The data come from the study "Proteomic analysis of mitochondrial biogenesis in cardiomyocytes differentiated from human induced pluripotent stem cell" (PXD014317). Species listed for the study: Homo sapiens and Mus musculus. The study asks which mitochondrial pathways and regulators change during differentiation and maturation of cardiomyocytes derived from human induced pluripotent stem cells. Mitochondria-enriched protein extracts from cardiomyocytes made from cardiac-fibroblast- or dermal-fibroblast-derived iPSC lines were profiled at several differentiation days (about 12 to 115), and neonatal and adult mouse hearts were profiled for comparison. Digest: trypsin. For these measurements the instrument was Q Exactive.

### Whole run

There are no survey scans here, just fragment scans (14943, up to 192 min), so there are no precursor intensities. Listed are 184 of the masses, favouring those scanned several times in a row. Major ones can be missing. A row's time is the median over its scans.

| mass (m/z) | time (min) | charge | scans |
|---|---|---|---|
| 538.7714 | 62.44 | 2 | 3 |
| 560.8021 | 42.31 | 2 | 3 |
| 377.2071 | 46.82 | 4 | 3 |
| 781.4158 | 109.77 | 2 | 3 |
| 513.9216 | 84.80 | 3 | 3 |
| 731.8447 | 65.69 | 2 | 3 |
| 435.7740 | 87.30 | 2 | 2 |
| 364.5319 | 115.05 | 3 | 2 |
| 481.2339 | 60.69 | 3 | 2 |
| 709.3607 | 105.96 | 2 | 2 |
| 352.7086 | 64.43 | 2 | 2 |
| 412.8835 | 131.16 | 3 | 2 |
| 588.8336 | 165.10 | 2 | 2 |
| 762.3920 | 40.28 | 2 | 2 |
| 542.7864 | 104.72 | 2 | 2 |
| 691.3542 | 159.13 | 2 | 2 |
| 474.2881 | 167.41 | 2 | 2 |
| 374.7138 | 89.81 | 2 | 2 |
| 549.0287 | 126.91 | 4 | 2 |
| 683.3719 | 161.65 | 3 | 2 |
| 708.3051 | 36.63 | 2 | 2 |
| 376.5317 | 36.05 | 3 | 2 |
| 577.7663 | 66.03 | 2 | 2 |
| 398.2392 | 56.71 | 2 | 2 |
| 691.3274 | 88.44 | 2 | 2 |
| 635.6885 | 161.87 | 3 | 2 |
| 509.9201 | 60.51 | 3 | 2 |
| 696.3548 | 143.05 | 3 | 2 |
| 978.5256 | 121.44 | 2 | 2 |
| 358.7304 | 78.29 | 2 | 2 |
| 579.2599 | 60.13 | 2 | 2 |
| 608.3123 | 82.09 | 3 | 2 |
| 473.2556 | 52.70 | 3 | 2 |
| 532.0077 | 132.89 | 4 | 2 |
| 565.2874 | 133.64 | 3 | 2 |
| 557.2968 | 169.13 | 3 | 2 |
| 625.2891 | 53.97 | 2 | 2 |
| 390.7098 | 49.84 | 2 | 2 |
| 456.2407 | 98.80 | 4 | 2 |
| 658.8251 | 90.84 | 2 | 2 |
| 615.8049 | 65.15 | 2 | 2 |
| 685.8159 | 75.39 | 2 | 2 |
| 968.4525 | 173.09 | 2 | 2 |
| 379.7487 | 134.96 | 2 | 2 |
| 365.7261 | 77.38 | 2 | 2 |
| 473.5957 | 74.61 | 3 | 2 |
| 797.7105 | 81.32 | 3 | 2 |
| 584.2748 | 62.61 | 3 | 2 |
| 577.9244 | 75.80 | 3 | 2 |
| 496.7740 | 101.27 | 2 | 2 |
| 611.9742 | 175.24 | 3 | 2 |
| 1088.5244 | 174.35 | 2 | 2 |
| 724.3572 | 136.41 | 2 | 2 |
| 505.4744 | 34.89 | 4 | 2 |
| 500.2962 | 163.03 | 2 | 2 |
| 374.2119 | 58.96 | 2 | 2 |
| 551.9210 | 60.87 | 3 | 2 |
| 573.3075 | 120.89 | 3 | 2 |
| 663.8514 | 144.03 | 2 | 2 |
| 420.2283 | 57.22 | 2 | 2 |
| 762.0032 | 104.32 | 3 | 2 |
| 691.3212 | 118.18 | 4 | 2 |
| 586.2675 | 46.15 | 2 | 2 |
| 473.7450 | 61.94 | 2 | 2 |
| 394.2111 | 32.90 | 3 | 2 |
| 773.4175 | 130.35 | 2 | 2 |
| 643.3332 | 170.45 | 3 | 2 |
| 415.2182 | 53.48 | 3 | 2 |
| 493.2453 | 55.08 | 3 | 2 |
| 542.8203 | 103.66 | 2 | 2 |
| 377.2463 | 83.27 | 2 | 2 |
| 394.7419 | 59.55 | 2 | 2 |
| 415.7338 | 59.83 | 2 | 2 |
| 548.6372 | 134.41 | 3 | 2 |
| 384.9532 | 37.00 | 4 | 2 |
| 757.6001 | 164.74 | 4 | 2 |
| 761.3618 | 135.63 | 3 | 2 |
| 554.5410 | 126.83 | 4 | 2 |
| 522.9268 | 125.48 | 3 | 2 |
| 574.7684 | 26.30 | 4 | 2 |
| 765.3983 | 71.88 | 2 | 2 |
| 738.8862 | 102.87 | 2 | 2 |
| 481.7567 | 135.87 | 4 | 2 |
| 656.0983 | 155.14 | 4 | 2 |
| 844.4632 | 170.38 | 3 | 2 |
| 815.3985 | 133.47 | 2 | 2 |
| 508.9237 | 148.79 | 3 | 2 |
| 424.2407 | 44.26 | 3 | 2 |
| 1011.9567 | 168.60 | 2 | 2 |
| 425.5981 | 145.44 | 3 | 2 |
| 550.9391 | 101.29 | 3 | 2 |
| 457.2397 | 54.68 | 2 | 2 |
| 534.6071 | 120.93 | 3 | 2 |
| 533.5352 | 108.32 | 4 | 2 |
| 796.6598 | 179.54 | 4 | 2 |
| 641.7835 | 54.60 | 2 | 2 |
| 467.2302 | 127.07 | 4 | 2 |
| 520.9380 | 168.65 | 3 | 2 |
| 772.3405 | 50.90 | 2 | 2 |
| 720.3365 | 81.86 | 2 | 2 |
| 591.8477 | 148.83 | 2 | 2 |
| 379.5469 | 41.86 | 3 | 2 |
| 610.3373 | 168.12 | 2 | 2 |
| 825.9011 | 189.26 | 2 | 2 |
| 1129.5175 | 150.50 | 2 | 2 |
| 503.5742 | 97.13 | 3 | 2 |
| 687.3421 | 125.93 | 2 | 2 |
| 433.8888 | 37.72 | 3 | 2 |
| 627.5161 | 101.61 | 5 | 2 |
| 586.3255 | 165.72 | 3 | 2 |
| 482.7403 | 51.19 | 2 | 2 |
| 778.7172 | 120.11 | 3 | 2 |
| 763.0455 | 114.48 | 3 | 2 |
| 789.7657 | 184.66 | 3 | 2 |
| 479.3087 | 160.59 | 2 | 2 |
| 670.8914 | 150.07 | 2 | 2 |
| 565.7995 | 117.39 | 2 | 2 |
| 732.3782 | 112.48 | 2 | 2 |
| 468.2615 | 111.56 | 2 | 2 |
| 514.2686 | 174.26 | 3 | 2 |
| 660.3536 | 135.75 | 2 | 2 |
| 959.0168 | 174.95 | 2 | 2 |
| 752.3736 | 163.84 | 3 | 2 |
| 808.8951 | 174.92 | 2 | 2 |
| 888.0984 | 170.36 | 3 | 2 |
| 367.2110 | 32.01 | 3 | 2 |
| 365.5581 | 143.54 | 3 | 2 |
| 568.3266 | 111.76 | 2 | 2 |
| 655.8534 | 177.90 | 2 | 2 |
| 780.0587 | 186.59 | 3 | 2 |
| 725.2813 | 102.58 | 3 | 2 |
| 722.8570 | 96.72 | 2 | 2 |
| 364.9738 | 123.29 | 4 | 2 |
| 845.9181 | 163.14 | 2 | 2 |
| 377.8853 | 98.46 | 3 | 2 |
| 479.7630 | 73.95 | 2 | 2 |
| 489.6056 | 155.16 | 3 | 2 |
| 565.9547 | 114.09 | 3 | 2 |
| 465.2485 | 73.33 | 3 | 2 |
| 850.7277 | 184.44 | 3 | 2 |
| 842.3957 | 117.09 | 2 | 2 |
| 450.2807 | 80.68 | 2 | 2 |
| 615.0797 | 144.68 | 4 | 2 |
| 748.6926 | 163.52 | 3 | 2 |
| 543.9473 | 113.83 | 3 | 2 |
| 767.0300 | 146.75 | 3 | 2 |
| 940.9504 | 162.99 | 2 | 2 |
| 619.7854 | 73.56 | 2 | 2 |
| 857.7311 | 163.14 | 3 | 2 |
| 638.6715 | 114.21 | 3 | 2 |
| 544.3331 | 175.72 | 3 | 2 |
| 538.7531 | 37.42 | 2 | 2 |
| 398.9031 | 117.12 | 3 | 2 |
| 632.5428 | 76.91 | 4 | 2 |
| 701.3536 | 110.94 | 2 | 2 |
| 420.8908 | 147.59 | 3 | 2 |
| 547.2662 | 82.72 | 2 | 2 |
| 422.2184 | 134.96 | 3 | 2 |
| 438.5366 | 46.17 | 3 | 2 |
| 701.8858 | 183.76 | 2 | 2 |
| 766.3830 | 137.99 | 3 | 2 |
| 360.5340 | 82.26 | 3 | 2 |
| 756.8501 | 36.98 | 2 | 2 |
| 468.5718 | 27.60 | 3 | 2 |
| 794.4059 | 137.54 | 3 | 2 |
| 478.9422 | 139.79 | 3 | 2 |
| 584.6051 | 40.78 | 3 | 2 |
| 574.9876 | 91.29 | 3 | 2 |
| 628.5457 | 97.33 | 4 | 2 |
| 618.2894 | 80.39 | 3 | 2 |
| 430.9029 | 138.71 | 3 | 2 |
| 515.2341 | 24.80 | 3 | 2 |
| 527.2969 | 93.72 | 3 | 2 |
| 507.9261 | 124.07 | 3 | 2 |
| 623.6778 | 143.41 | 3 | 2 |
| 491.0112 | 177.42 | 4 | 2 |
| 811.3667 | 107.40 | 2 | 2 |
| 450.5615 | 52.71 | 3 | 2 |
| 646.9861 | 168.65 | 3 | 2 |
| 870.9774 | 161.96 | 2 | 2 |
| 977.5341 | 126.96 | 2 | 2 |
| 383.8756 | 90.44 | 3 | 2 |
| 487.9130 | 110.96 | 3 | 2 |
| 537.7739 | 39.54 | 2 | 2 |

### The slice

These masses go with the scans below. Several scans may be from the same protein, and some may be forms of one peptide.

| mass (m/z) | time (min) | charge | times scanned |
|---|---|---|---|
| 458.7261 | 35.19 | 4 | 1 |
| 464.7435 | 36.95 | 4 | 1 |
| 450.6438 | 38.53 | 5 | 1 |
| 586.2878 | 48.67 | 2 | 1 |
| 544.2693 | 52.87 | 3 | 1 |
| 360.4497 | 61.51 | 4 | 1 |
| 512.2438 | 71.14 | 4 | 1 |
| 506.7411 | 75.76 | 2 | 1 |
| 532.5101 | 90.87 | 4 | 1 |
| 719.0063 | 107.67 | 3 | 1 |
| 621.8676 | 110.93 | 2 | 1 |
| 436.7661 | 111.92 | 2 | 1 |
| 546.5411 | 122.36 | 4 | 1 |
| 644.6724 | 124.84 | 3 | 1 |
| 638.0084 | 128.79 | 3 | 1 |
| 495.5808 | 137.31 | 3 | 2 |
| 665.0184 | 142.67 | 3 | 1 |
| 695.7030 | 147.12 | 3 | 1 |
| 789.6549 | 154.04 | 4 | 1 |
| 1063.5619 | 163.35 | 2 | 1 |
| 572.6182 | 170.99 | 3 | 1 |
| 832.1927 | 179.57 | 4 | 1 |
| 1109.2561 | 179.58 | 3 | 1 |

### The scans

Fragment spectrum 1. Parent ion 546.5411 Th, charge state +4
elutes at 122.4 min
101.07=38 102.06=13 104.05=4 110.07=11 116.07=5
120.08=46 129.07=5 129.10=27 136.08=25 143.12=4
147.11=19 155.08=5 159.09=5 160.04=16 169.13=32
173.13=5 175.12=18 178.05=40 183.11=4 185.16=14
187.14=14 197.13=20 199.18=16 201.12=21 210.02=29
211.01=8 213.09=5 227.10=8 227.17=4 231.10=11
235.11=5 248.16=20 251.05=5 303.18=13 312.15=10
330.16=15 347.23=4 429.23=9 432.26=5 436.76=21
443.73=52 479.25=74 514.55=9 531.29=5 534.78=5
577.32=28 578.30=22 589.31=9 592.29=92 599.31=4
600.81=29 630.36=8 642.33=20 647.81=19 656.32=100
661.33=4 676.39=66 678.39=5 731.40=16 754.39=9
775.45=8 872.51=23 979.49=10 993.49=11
Ions assigned:
147.11  y1 +K
248.16  y2 +T
347.23  y3 +V
577.32  y5 +TE
676.39  y6 +V
775.45  y7 +V
872.51  y8 +P
436.76  y8(2+)
443.73  b7(2+)
479.25  b8(2+) +A
592.29  b10(2+) +PE
656.32  b11(2+) +Q
754.39  b13(2+) +PV
129.10  y1-18
116.07  y2-17(2+)
647.81  b11-17(2+)
169.13  int VP-28
173.13  int VT-28
183.11  int VT-18
197.13  int VP
201.12  int VT
213.09  int PD
227.10  int PE
231.10  int TE
312.15  int VPD
330.16  int VTE
429.23  int VVTE
101.07  immonium Q
102.06  immonium E
120.08  immonium F
Leading candidate: DRFRVPDAPEQPVVTEVTK (prob. 0.99)

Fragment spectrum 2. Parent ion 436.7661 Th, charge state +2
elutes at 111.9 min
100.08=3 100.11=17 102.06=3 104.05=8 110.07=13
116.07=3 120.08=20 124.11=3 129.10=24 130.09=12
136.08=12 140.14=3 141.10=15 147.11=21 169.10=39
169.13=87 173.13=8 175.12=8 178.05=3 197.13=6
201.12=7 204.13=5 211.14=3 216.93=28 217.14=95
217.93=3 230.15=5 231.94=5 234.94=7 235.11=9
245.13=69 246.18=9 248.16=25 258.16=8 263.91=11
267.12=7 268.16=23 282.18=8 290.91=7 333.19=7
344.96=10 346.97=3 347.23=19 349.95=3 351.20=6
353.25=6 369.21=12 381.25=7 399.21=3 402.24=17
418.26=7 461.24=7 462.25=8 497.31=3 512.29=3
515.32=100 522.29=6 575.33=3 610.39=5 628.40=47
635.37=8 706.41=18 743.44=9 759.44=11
Ions assigned:
147.11  y1 +K
248.16  y2 +T
347.23  y3 +V
418.26  y4 +A
515.32  y5 +P
258.16  y5(2+)
628.40  y6 +I
759.44  y7 +M
245.13  b2 +LM
129.10  y1-18
130.09  y1-17
230.15  y2-18
201.12  y4-17(2+)
497.31  y5-18
610.39  y6-18
217.14  a2
141.10  int PA-28
169.10  int PA
211.14  int IP
268.16  int PAV
282.18  int IPA
369.21  int PAVT
381.25  int IPAV
104.05  immonium M
Leading candidate: LMIPAVTK (prob. 0.99)

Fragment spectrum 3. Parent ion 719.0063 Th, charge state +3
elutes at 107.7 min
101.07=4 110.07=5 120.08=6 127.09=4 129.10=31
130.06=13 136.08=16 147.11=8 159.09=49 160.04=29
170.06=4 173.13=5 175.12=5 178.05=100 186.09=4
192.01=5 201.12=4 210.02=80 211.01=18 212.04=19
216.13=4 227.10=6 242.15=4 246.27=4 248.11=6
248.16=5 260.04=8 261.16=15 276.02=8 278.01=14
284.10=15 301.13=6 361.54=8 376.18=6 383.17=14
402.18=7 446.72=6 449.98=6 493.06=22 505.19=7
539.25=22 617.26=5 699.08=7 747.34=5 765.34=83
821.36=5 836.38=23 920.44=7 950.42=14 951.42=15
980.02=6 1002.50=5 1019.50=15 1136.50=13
Ions assigned:
147.11  y1 +K
261.16  y3 +GG
376.18  y4 +D
539.25  y5 +Y
765.34  y7 +PE
383.17  y7(2+)
836.38  y8 +A
950.42  y9 +N
1136.50  y10 +W
821.36  b7
920.44  b8 +V
1019.50  b9 +V
129.10  y1-18
402.18  b7-18(2+)
505.19  int PEYD
136.08  immonium Y
159.09  immonium W
951.42  y9 iso1
Leading candidate: VSKEEM(ox)TVVWNAPEYDGGK (prob. 0.99)

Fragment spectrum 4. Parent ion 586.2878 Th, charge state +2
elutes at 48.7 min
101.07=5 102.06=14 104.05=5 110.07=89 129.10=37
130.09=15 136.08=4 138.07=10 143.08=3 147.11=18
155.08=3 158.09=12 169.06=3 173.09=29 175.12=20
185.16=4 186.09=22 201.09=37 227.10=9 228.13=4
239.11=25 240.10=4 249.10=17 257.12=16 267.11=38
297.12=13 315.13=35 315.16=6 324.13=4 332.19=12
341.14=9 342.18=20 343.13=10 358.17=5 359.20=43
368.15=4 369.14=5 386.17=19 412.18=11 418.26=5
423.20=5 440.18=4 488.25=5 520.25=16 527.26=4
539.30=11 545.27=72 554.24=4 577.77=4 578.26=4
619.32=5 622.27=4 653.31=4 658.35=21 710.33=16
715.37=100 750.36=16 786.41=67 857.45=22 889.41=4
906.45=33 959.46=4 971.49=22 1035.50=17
Ions assigned:
175.12  y1 +R
359.20  y3 +PS
488.25  y4 +E
545.27  y5 +G
658.35  y6 +I
715.37  y7 +G
786.41  y8 +A
857.45  y9 +A
971.49  y10 +N
201.09  b2 +AE
315.13  b3 +N
386.17  b4 +A
158.09  y1-17
342.18  y3-17
527.26  y5-18
297.12  b3-18
368.15  b4-18
369.14  b4-17
440.18  b5-17
173.09  a2
358.17  a4
577.77  precursor-17(2+)
143.08  int AA
186.09  int NA
227.10  int EP
228.13  int GIG
257.12  int NAA
102.06  immonium E
Leading candidate: AENAAGIGEPSR (prob. 0.99)

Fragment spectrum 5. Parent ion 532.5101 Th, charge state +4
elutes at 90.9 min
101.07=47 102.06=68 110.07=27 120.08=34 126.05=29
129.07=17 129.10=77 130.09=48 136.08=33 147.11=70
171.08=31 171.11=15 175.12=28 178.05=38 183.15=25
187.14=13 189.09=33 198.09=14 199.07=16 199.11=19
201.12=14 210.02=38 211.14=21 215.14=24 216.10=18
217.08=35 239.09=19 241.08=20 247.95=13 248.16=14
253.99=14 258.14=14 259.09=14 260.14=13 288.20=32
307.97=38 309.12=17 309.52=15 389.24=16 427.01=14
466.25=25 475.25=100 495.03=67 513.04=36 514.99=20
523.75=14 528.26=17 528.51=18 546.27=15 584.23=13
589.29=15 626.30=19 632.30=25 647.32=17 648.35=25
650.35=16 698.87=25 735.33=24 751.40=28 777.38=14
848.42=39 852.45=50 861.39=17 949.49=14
Ions assigned:
147.11  y1 +K
389.24  y3 +LE
647.32  y5 +EE
648.35  y10(2+)
698.87  y11(2+) +T
466.25  y11(3+)
216.10  b2 +QS
129.10  y1-18
130.09  y1-17
258.14  y2-18
198.09  b2-18
199.07  b2-17
584.23  b5-18
861.39  b14-17(2+)
101.07  a1
102.06  immonium E
110.07  immonium H
Leading candidate: QSQEEETHRLEIEELEK (prob. 0.90)

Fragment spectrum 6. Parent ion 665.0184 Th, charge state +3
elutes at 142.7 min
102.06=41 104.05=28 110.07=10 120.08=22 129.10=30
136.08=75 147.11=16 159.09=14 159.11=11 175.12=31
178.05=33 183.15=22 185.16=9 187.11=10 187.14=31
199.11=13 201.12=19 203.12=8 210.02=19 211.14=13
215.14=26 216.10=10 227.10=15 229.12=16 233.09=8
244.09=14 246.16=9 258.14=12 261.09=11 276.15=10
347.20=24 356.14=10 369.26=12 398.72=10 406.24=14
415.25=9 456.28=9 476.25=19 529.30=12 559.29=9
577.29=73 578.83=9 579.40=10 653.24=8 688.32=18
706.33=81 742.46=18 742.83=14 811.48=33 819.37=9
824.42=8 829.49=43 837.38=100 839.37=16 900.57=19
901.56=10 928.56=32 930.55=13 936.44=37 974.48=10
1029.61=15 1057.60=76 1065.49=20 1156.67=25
Ions assigned:
175.12  y1 +R
246.16  y2 +A
347.20  y3 +T
476.25  y4 +E
577.29  y5 +T
706.33  y6 +E
837.38  y7 +M
936.44  y8 +V
1065.49  y9 +E
369.26  b3 +LVR
579.40  b5 +PL
742.46  b6 +Y
829.49  b7 +S
415.25  b7(2+)
928.56  b8 +V
1057.60  b9 +E
529.30  b9(2+)
1156.67  b10 +V
578.83  b10(2+)
688.32  y6-18
819.37  y7-18
811.48  b7-18
406.24  b7-18(2+)
185.16  a2
900.57  a8
159.11  int SV-28
183.15  int PL-28
187.11  int SV
201.12  int VE-28
211.14  int PL
229.12  int VE
233.09  int ME-28
261.09  int ME
102.06  immonium E
104.05  immonium M
136.08  immonium Y
Leading candidate: LVRPLYSVEVMETETAR (prob. 0.99)

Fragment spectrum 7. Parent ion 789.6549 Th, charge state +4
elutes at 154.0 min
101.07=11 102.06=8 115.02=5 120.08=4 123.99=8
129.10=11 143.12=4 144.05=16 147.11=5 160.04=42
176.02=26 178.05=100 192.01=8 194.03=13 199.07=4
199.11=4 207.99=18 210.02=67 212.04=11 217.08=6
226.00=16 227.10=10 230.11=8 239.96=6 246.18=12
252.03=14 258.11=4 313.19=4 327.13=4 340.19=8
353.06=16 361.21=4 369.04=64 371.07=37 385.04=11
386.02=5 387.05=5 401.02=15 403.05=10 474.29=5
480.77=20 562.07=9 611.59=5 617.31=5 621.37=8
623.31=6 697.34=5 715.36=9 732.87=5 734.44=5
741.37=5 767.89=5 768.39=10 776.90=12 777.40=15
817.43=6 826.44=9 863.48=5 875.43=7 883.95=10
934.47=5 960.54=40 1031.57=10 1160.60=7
Ions assigned:
147.11  y1 +K
246.18  y2 +V
361.21  y3 +D
474.29  y4 +L
734.44  y6 +IF
863.48  y7 +E
960.54  y8 +P
480.77  y8(2+)
1031.57  y9 +A
776.90  b15(2+)
826.44  b16(2+) +V
883.95  b17(2+) +D
934.47  b18(2+) +T
623.31  b18(3+)
129.10  y1-18
327.13  b4-17
732.87  b14-17(2+)
767.89  b15-18(2+)
768.39  b15-17(2+)
817.43  b16-18(2+)
875.43  b17-17(2+)
101.07  a1
313.19  int SKP
340.19  int PEI
715.36  int PEIFLD
102.06  immonium E
120.08  immonium F
777.40  b15(2+) iso1
Leading candidate: QGASKPSKPTEEIQAVDTQEAPEIFLDVK (prob. 0.99)

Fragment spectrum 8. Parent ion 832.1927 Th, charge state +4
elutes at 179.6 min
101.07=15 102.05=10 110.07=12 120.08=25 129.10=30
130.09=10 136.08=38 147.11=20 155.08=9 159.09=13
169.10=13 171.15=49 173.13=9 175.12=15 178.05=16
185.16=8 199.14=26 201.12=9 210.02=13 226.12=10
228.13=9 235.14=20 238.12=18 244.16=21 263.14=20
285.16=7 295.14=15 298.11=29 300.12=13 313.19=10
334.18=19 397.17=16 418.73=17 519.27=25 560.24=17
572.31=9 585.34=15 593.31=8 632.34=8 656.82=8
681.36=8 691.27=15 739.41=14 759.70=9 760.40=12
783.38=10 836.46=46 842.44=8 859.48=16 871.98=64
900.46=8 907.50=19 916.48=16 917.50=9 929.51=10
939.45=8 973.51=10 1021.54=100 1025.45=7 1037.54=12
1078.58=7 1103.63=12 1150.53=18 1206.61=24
Ions assigned:
147.11  y1 +K
244.16  y2 +P
585.34  y5 +PPF
739.41  y7 +PG
836.46  y8 +P
418.73  y8(2+)
907.50  y9 +A
1103.63  y11 +PV
871.98  y17(2+)
929.51  y18(2+) +D
1021.54  y20(2+) +PS
681.36  y20(3+)
263.14  b2 +VY
334.18  b3 +A
632.34  b6 +INA
760.40  b8 +AG
859.48  b9 +V
916.48  b10 +G
129.10  y1-18
130.09  y1-17
842.44  b9-17
235.14  a2
155.08  int GP
169.10  int PA
173.13  int SL-28
201.12  int SL
226.12  int GPA
228.13  int IN
285.16  int AGVG
300.12  int PSD
397.17  int PSDP
593.31  int PPGPPF
120.08  immonium F
136.08  immonium Y
Leading candidate: VYAINAAGVGPASLPSDPVTARDPVAPPGPPFPK (prob. 0.90)

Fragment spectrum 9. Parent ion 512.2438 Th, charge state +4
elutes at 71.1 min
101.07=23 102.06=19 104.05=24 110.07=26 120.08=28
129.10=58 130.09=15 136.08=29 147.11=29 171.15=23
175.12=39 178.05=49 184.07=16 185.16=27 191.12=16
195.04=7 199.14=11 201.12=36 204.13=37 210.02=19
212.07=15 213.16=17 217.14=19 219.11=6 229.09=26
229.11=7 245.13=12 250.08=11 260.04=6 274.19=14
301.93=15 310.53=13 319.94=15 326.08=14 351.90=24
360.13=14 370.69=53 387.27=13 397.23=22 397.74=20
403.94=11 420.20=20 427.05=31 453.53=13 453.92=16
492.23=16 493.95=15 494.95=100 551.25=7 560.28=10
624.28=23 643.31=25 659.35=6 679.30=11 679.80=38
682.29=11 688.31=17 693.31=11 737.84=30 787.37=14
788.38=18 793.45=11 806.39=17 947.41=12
Ions assigned:
147.11  y1 +K
204.13  y2 +G
420.20  y4 +SE
551.25  y5 +M
682.29  y6 +M
947.41  y8 +HQ
624.28  y11(2+) +GDK
688.31  y12(2+) +Q
737.84  y13(2+) +V
492.23  y13(3+)
787.37  y14(2+) +V
229.09  b2 +NN
360.13  b3 +M
129.10  y1-18
130.09  y1-17
679.30  y12-18(2+)
679.80  y12-17(2+)
212.07  b2-17
101.07  immonium Q
102.06  immonium E
104.05  immonium M
110.07  immonium H
Leading candidate: NNMIVVQGDKHQMMSEGK (prob. 0.99)

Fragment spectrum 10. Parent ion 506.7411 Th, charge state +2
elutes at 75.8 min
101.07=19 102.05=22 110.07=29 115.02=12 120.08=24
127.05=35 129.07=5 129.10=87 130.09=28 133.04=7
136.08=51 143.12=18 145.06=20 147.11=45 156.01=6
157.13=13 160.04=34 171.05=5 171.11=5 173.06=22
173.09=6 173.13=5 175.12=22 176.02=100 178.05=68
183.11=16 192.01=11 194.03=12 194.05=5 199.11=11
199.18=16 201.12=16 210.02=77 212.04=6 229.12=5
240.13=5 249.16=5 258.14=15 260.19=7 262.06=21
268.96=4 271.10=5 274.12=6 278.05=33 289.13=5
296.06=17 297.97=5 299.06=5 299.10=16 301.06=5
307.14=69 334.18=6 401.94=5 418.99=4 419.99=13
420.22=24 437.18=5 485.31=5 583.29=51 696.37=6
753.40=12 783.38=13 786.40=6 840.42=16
Ions assigned:
147.11  y1 +K
307.14  y2 +C(cam)
420.22  y3 +L
583.29  y4 +Y
696.37  y5 +L
753.40  y6 +G
840.42  y7 +S
173.06  b2 +GD
129.10  y1-18
130.09  y1-17
289.13  y2-18
299.10  b4-18
145.06  a2
240.13  int SGL-18
258.14  int SGL
334.18  int GLY
437.18  int YLC(cam)
133.04  immonium C(cam)
136.08  immonium Y
Leading candidate: GDSGLYLC(cam)K (prob. 0.99)

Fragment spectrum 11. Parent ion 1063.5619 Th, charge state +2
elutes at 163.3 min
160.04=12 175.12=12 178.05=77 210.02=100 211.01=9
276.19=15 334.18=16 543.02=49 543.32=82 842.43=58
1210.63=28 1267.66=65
Ions assigned:
175.12  y1 +R
543.32  y5
842.43  y8 +PSD
1210.63  y12
1267.66  y13 +G
334.18  b3 +VYA
Leading candidate: VYAINAAGVGPASLPSDPVTAR (prob. 0.90)

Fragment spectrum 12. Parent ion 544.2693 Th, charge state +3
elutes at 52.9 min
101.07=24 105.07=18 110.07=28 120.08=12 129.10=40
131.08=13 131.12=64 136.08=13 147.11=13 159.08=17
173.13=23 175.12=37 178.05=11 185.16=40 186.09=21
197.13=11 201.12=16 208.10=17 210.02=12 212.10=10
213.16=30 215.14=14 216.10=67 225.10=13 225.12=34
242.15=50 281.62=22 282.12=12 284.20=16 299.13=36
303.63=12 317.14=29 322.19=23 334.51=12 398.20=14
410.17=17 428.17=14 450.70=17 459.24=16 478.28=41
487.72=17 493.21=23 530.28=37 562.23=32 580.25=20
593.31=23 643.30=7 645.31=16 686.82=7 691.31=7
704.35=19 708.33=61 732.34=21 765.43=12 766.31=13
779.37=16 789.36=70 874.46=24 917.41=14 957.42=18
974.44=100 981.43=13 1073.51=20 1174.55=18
Ions assigned:
175.12  y1 +R
322.19  y2 +F
459.24  y3 +H
530.28  y4 +A
645.31  y5 +D
732.34  y6 +S
789.36  y7 +G
917.41  y8 +Q
974.44  y9 +G
487.72  y9(2+)
1073.51  y10 +V
1174.55  y11 +T
242.15  b2 +IQ
450.70  y8-17(2+)
957.42  y9-17
643.30  y12-17(2+)
225.12  b2-17
299.13  int SQT-18
317.14  int SQT
101.07  immonium Q
110.07  immonium H
120.08  immonium F
Leading candidate: IQSQTVGQGSDAHFR (prob. 0.99)

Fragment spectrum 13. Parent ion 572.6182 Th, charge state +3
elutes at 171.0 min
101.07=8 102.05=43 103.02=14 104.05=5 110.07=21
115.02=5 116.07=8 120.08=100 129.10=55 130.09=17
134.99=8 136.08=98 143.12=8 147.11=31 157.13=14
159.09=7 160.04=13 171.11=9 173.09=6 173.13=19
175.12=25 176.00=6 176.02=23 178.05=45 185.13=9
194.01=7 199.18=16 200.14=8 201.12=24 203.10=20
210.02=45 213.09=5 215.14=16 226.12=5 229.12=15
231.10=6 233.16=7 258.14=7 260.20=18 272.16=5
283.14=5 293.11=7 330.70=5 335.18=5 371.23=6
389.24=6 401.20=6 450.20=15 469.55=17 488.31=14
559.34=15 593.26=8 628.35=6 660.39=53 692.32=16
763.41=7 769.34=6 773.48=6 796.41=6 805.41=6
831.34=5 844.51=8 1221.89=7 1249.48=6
Ions assigned:
147.11  y1 +K
260.20  y2 +L
389.24  y3 +E
488.31  y4 +V
559.34  y5 +A
660.39  y6 +T
330.70  y6(2+)
773.48  y7 +I
844.51  y8 +A
231.10  b2 +TE
129.10  y1-18
130.09  y1-17
371.23  y3-18
213.09  b2-18
203.10  a2
272.16  int TAV
401.20  int TAVE
102.05  immonium E
136.08  immonium Y
Leading candidate: TEEGYYEAITAVELK (prob. 0.99)

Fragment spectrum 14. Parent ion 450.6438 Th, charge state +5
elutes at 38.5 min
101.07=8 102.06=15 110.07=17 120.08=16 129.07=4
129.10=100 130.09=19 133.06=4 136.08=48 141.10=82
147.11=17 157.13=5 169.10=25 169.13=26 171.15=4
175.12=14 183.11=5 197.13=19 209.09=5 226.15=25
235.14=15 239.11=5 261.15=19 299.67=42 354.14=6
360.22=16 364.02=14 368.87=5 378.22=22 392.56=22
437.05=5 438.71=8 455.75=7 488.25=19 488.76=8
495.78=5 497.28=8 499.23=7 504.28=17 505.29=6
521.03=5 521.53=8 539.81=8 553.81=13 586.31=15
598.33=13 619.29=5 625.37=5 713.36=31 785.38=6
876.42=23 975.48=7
Ions assigned:
147.11  y1 +K
261.15  y2 +N
497.28  y4 +HV
598.33  y5 +T
299.67  y5(2+)
713.36  y6 +D
876.42  y7 +Y
438.71  y7(2+)
975.48  y8 +V
488.25  y8(2+)
586.31  y10(2+) +PV
169.10  b2 +AP
129.10  y1-18
130.09  y1-17
141.10  a2
169.13  int PV-28
197.13  int PV
226.15  int PK
239.11  int TH
354.14  int DTH
102.06  immonium E
110.07  immonium H
136.08  immonium Y
Leading candidate: APPKKPDSKEPVVYDTHVNK (prob. 0.99)

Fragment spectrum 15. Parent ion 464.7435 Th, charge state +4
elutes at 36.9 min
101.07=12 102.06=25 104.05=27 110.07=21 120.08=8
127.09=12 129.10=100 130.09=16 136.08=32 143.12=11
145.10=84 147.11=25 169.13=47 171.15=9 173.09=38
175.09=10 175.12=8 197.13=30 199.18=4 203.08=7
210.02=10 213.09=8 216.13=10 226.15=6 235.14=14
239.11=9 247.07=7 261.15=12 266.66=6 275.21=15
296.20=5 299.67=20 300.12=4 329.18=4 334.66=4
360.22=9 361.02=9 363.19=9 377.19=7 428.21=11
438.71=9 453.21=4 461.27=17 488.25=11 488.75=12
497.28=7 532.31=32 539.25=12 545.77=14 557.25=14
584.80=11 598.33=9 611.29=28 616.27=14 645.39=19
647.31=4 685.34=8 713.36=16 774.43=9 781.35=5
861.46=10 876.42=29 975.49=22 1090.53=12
Relative to scan 14, this peptide measures about 393.24 Da lighter. The peaks in common include that scan's y4, y5, y5(2+), y6, y7, y7(2+), y8 and y8(2+).
Ions assigned:
147.11  y1 +K
261.15  y2 +N
360.22  y3 +V
497.28  y4 +H
598.33  y5 +T
299.67  y5(2+)
713.36  y6 +D
876.42  y7 +Y
438.71  y7(2+)
975.49  y8 +V
488.25  y8(2+)
226.15  b2 +KP
428.21  b4 +DS
129.10  y1-18
130.09  y1-17
334.66  b6-17(2+)
296.20  int PVV
300.12  int PDS
453.21  int DTHV
102.06  immonium E
110.07  immonium H
136.08  immonium Y
488.75  y8(2+) iso1
Leading candidate: KPDSKEPVVYDTHVNK (prob. 0.99)
Probable co-eluting peptide: TAMDNSEIAGEKK/3 at m/z 465.22, with b2 173.09, y2 275.21, y4 461.27, y5 532.31, y6 645.39, y7 774.43, y8 861.46

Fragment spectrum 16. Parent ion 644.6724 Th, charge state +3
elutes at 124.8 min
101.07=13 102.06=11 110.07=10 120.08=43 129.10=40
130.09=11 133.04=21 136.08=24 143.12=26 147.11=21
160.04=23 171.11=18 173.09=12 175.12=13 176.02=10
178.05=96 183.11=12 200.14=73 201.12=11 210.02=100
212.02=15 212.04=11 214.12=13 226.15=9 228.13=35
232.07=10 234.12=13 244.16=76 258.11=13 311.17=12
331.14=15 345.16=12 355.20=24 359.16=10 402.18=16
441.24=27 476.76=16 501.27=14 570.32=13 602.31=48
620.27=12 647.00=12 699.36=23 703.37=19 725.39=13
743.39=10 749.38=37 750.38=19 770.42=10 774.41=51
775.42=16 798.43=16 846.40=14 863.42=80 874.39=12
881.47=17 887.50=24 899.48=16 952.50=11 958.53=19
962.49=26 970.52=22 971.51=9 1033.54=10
Ions assigned:
147.11  y1 +K
244.16  y2 +P
501.27  y4 +QE
602.31  y5 +T
749.38  y6 +F
863.42  y7 +N
962.49  y8 +V
1033.54  y9 +A
228.13  b2 +NI
570.32  b5 +DKV
699.36  b6 +E
798.43  b7 +V
899.48  b8 +T
970.52  b9 +A
129.10  y1-18
130.09  y1-17
226.15  y2-18
355.20  y3-18
846.40  y7-17
881.47  b8-18
441.24  b8-18(2+)
952.50  b9-18
476.76  b9-18(2+)
200.14  a2
173.09  int TA
183.11  int VT-18
201.12  int VT
214.12  int VN
258.11  int QE
101.07  immonium Q
102.06  immonium E
120.08  immonium F
Leading candidate: NIDKVEVTAVNFTQEPK (prob. 0.99)
Probable co-eluting peptide: GLC(cam)AIAQAESLR/2 at m/z 644.84, with b2 171.11, y1 175.12, b3 331.14, b4 402.18, y6 703.37, y7 774.41, y8 887.50, y9 958.53

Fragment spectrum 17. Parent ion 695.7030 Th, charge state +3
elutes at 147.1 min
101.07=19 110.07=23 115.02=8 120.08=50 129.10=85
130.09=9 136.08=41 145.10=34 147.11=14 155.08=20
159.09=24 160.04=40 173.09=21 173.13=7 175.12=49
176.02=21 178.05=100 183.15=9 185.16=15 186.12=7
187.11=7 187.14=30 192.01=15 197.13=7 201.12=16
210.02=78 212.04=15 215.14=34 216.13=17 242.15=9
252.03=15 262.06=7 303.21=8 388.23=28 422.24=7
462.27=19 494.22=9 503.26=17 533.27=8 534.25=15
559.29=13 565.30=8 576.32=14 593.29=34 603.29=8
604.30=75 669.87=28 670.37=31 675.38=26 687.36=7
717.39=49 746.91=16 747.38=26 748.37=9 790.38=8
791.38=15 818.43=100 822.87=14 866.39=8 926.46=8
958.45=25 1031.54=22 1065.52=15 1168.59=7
Ions assigned:
175.12  y1 +R
388.23  y3 +VN
503.26  y4 +D
604.30  y5 +T
717.39  y6 +I
818.43  y7 +T
1031.54  y9 +NV
669.87  y12(2+) +PPL
746.91  y14(2+) +PG
216.13  b2 +SK
494.22  b4 +YD
593.29  b5 +V
1168.59  b11
565.30  a5
422.24  int PPLN
462.27  int PGPPL
136.08  immonium Y
670.37  y12(2+) iso1
Leading candidate: SKYDVPGPPLNVTITDVNR (prob. 0.99)

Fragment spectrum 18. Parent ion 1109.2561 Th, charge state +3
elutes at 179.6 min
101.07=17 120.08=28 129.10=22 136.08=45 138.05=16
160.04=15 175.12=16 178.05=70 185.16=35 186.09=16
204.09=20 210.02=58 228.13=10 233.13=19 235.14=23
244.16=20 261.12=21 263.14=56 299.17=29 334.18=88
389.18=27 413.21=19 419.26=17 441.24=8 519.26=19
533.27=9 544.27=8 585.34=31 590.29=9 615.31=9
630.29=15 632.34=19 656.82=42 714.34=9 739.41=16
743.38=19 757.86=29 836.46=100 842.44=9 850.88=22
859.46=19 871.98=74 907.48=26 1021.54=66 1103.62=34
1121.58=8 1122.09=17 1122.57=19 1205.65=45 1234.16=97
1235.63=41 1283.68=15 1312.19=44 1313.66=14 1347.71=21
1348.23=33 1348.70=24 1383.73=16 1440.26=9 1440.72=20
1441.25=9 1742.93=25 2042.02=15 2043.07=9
Same neutral mass as scan 8, in a different charge state and at about the same time. Recurring here: scan 8's b9, y2, y5, y7, y8, y11, y17(2+) and y20(2+).
Ions assigned:
244.16  y2 +PK
585.34  y5 +PPF
739.41  y7 +PG
836.46  y8 +P
1103.62  y11 +PVA
1742.93  y17
871.98  y17(2+)
1021.54  y20(2+) +PSD
1121.58  y22(2+) +SL
1205.65  y24(2+) +PA
1234.16  y25(2+) +G
1283.68  y26(2+) +V
1312.19  y27(2+) +G
1347.71  y28(2+) +A
1440.26  y30(2+) +NA
263.14  b2 +VY
334.18  b3 +A
632.34  b6 +INA
859.46  b9 +AGV
129.10  y1-18
544.27  b5-17
615.31  b6-17
743.38  b8-17
842.44  b9-17
235.14  a2
186.09  int NA
228.13  int IN
299.17  int AIN
120.08  immonium F
136.08  immonium Y
Leading candidate: VYAINAAGVGPASLPSDPVTARDPVAPPGPPFPK (prob. 0.90)

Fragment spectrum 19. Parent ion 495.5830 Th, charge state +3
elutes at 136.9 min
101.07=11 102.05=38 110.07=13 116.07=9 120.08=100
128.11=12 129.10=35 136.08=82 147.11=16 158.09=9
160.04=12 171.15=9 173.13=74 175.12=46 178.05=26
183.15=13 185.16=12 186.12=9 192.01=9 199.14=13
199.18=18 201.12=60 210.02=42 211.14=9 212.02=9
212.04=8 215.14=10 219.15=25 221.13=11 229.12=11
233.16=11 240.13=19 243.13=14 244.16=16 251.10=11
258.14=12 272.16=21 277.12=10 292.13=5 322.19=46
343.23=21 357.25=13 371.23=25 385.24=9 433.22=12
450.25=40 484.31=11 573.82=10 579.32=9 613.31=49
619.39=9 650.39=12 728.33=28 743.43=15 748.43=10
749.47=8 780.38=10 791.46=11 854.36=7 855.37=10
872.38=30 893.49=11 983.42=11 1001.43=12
Ions assigned:
175.12  y1 +R
322.19  y2 +F
450.25  y3 +Q
613.31  y4 +Y
728.33  y5 +D
872.38  y7 +GS
1001.43  y8 +E
201.12  b2 +VT
258.14  b3 +G
371.23  b4 +L
484.31  b5 +I
158.09  y1-17
433.22  y3-17
983.42  y8-18
240.13  b3-18
173.13  a2
343.23  a4
215.14  int IE-28
243.13  int IE
272.16  int TGL
292.13  int YQ
385.24  int TGLI
101.07  immonium Q
102.05  immonium E
120.08  immonium F
136.08  immonium Y
Leading candidate: VTGLIEGSDYQFR (prob. 0.99)

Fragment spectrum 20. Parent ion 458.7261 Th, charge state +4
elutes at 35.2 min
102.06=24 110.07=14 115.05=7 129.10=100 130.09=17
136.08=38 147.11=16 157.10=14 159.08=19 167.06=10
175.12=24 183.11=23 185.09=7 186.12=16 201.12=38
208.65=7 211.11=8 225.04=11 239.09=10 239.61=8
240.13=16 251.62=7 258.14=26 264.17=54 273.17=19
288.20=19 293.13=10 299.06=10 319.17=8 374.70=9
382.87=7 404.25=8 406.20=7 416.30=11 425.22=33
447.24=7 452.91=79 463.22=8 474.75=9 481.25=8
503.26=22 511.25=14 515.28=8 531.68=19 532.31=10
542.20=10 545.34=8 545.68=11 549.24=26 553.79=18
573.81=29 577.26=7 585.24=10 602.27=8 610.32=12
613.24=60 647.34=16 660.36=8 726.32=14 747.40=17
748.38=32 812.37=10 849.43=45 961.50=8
Ions assigned:
147.11  y1 +K
404.25  y3 +KE
532.31  y4 +Q
647.34  y5 +D
748.38  y6 +T
374.70  y6(2+)
849.43  y7 +T
425.22  y7(2+)
474.75  y8(2+) +V
503.26  y9(2+) +G
553.79  y10(2+) +T
542.20  b5
613.24  b6 +A
726.32  b7 +L
129.10  y1-18
130.09  y1-17
258.14  y2-18
515.28  y4-17
549.24  b6-64
585.24  a6
102.06  immonium E
110.07  immonium H
Leading candidate: M(ox)AHEGALTGVTTDQKEK (prob. 0.99)

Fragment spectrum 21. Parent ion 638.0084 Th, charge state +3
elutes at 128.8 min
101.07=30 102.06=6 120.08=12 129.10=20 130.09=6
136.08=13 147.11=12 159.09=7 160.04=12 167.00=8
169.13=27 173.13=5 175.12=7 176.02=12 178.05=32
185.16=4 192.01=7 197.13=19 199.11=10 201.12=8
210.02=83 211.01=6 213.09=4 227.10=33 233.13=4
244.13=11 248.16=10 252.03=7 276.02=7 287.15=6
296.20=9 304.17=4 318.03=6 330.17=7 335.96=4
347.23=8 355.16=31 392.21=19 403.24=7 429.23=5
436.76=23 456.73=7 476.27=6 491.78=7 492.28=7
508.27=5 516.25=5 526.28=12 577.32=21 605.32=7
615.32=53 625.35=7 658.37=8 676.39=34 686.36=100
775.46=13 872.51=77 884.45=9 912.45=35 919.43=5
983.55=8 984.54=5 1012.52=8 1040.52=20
Compared with scan 1, this peptide measures about 271.13 Da lighter. The peaks in common include that scan's y1, y2, y3, y5, y6, y7, y8 and y8(2+). Shifted by that mass, divided by the ion's charge: that scan's b10(2+) to 456.73 (b8(2+) here).
Ions assigned:
147.11  y1 +K
248.16  y2 +T
347.23  y3 +V
476.27  y4 +E
577.32  y5 +T
676.39  y6 +V
775.46  y7 +V
872.51  y8 +P
436.76  y8(2+)
304.17  b2 +FR
403.24  b3 +V
615.32  b5 +PD
686.36  b6 +A
392.21  b7(2+) +P
912.45  b8 +E
456.73  b8(2+)
1040.52  b9 +Q
129.10  y1-18
130.09  y1-17
491.78  y9-18(2+)
605.32  y11-17(2+)
287.15  b2-17
658.37  a6
1012.52  a9
169.13  int VP-28
173.13  int VT-28
197.13  int VP
199.11  int PE-28
201.12  int VT
213.09  int PD
227.10  int PE
296.20  int PVV
330.17  int VTE
355.16  int PEQ
429.23  int VVTE
526.28  int PVVTE
625.35  int PVVTEV
101.07  immonium Q
102.06  immonium E
120.08  immonium F
492.28  y9-18(2+) iso1
Leading candidate: FRVPDAPEQPVVTEVTK (prob. 0.99)

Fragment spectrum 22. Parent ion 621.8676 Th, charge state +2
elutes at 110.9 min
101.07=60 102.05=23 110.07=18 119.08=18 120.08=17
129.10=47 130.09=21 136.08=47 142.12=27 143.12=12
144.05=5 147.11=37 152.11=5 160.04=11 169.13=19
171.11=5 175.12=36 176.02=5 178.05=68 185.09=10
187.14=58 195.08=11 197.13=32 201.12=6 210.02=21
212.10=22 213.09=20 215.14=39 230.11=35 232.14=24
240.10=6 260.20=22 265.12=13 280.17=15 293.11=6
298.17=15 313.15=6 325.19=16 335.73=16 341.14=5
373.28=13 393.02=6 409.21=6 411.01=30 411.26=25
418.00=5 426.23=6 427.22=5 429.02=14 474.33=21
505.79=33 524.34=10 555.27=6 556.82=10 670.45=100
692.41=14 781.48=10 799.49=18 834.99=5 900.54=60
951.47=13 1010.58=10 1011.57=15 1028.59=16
Ions assigned:
147.11  y1 +K
260.20  y2 +I
373.28  y3 +L
474.33  y4 +T
670.45  y6 +PV
335.73  y6(2+)
799.49  y7 +E
900.54  y8 +T
1028.59  y9 +Q
215.14  b2 +LT
129.10  y1-18
130.09  y1-17
781.48  y7-18
1010.58  y9-18
1011.57  y9-17
505.79  y9-18(2+)
197.13  b2-18
325.19  b3-18
426.23  b4-18
427.22  b4-17
555.27  b5-18
187.14  a2
201.12  int VT
212.10  int TQ-18
230.11  int TQ
280.17  int PVT-18
298.17  int PVT
411.26  int PVTL
524.34  int PVTLI
101.07  immonium Q
102.05  immonium E
Leading candidate: LTQTEPVTLIK (prob. 0.99)

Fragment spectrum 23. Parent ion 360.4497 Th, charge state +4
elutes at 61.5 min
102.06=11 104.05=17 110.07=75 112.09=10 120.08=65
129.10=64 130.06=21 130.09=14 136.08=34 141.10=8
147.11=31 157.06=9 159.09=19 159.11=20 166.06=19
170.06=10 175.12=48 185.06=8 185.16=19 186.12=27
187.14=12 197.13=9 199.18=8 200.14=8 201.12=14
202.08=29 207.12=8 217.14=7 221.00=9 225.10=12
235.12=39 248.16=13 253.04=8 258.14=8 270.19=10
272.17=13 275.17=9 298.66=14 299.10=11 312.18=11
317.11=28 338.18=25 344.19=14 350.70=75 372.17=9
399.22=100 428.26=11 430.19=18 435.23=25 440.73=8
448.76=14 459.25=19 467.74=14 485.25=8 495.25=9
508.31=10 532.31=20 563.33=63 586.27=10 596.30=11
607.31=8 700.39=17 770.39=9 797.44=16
Ions assigned:
175.12  y1 +R
272.17  y2 +P
435.23  y3 +Y
563.33  y4 +K
700.39  y5 +H
350.70  y5(2+)
797.44  y6 +P
399.22  y6(2+)
448.76  y7(2+) +V
202.08  b2 +NS
317.11  b3 +D
430.19  b4 +I
185.06  b2-17
299.10  b3-18
197.13  int VP
207.12  int PH-28
235.12  int PH
110.07  immonium H
112.09  immonium R-17
136.08  immonium Y
Leading candidate: NSDIIVPHKYPR (prob. 0.99)

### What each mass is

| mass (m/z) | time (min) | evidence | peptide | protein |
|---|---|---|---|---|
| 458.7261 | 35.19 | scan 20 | M(ox)AHEGALTGVTTDQKEK | Ttn |
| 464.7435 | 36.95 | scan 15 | KPDSKEPVVYDTHVNK | Ttn |
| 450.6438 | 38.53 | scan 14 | APPKKPDSKEPVVYDTHVNK | Ttn |
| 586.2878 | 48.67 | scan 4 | AENAAGIGEPSR | Ttn |
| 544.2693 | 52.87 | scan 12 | IQSQTVGQGSDAHFR | Ttn |
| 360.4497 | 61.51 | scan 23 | NSDIIVPHKYPR | Ttn |
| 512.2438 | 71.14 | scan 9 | NNMIVVQGDKHQMMSEGK | Ttn |
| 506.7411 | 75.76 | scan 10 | GDSGLYLC(cam)K | Ttn |
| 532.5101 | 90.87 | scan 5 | QSQEEETHRLEIEELEK | Ttn |
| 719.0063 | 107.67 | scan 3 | VSKEEM(ox)TVVWNAPEYDGGK | Ttn |
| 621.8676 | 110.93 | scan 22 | LTQTEPVTLIK | Ttn |
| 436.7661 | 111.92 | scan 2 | LMIPAVTK | Ttn |
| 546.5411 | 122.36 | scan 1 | DRFRVPDAPEQPVVTEVTK | Ttn |
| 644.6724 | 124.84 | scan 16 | NIDKVEVTAVNFTQEPK | Ttn |
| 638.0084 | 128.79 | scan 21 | FRVPDAPEQPVVTEVTK | Ttn |
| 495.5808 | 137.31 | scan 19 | VTGLIEGSDYQFR | Ttn |
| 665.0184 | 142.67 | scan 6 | LVRPLYSVEVMETETAR | Ttn |
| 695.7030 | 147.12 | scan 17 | SKYDVPGPPLNVTITDVNR | Ttn |
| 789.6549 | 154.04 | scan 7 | QGASKPSKPTEEIQAVDTQEAPEIFLDVK | Ttn |
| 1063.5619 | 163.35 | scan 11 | VYAINAAGVGPASLPSDPVTAR | Ttn |
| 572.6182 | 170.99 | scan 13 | TEEGYYEAITAVELK | Ttn |
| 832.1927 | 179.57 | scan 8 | VYAINAAGVGPASLPSDPVTARDPVAPPGPPFPK | Ttn |
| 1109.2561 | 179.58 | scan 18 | VYAINAAGVGPASLPSDPVTARDPVAPPGPPFPK | Ttn |

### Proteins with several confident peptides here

- Scans 1, 2, 3, 4, 5, 6, 7, 8, 9, 10, 11, 12, 13, 14, 15, 16, 17, 18, 19, 20, 21, 22 and 23: 22 peptides of Titin (Ttn, A2ASS6). These scans cover residues 65-72, 1598-1609, 1828-1844, 2011-2025, 2090-2104, 3691-3699, 4085-4101, 9503-9519, 9538-9548, 13898-13914, 14736-14753, 14975-14993, 15456-15484, 16445-16456, 17942-17961, 18171-18217, 18796-18814 and 20196-20214 of its 35213 residues.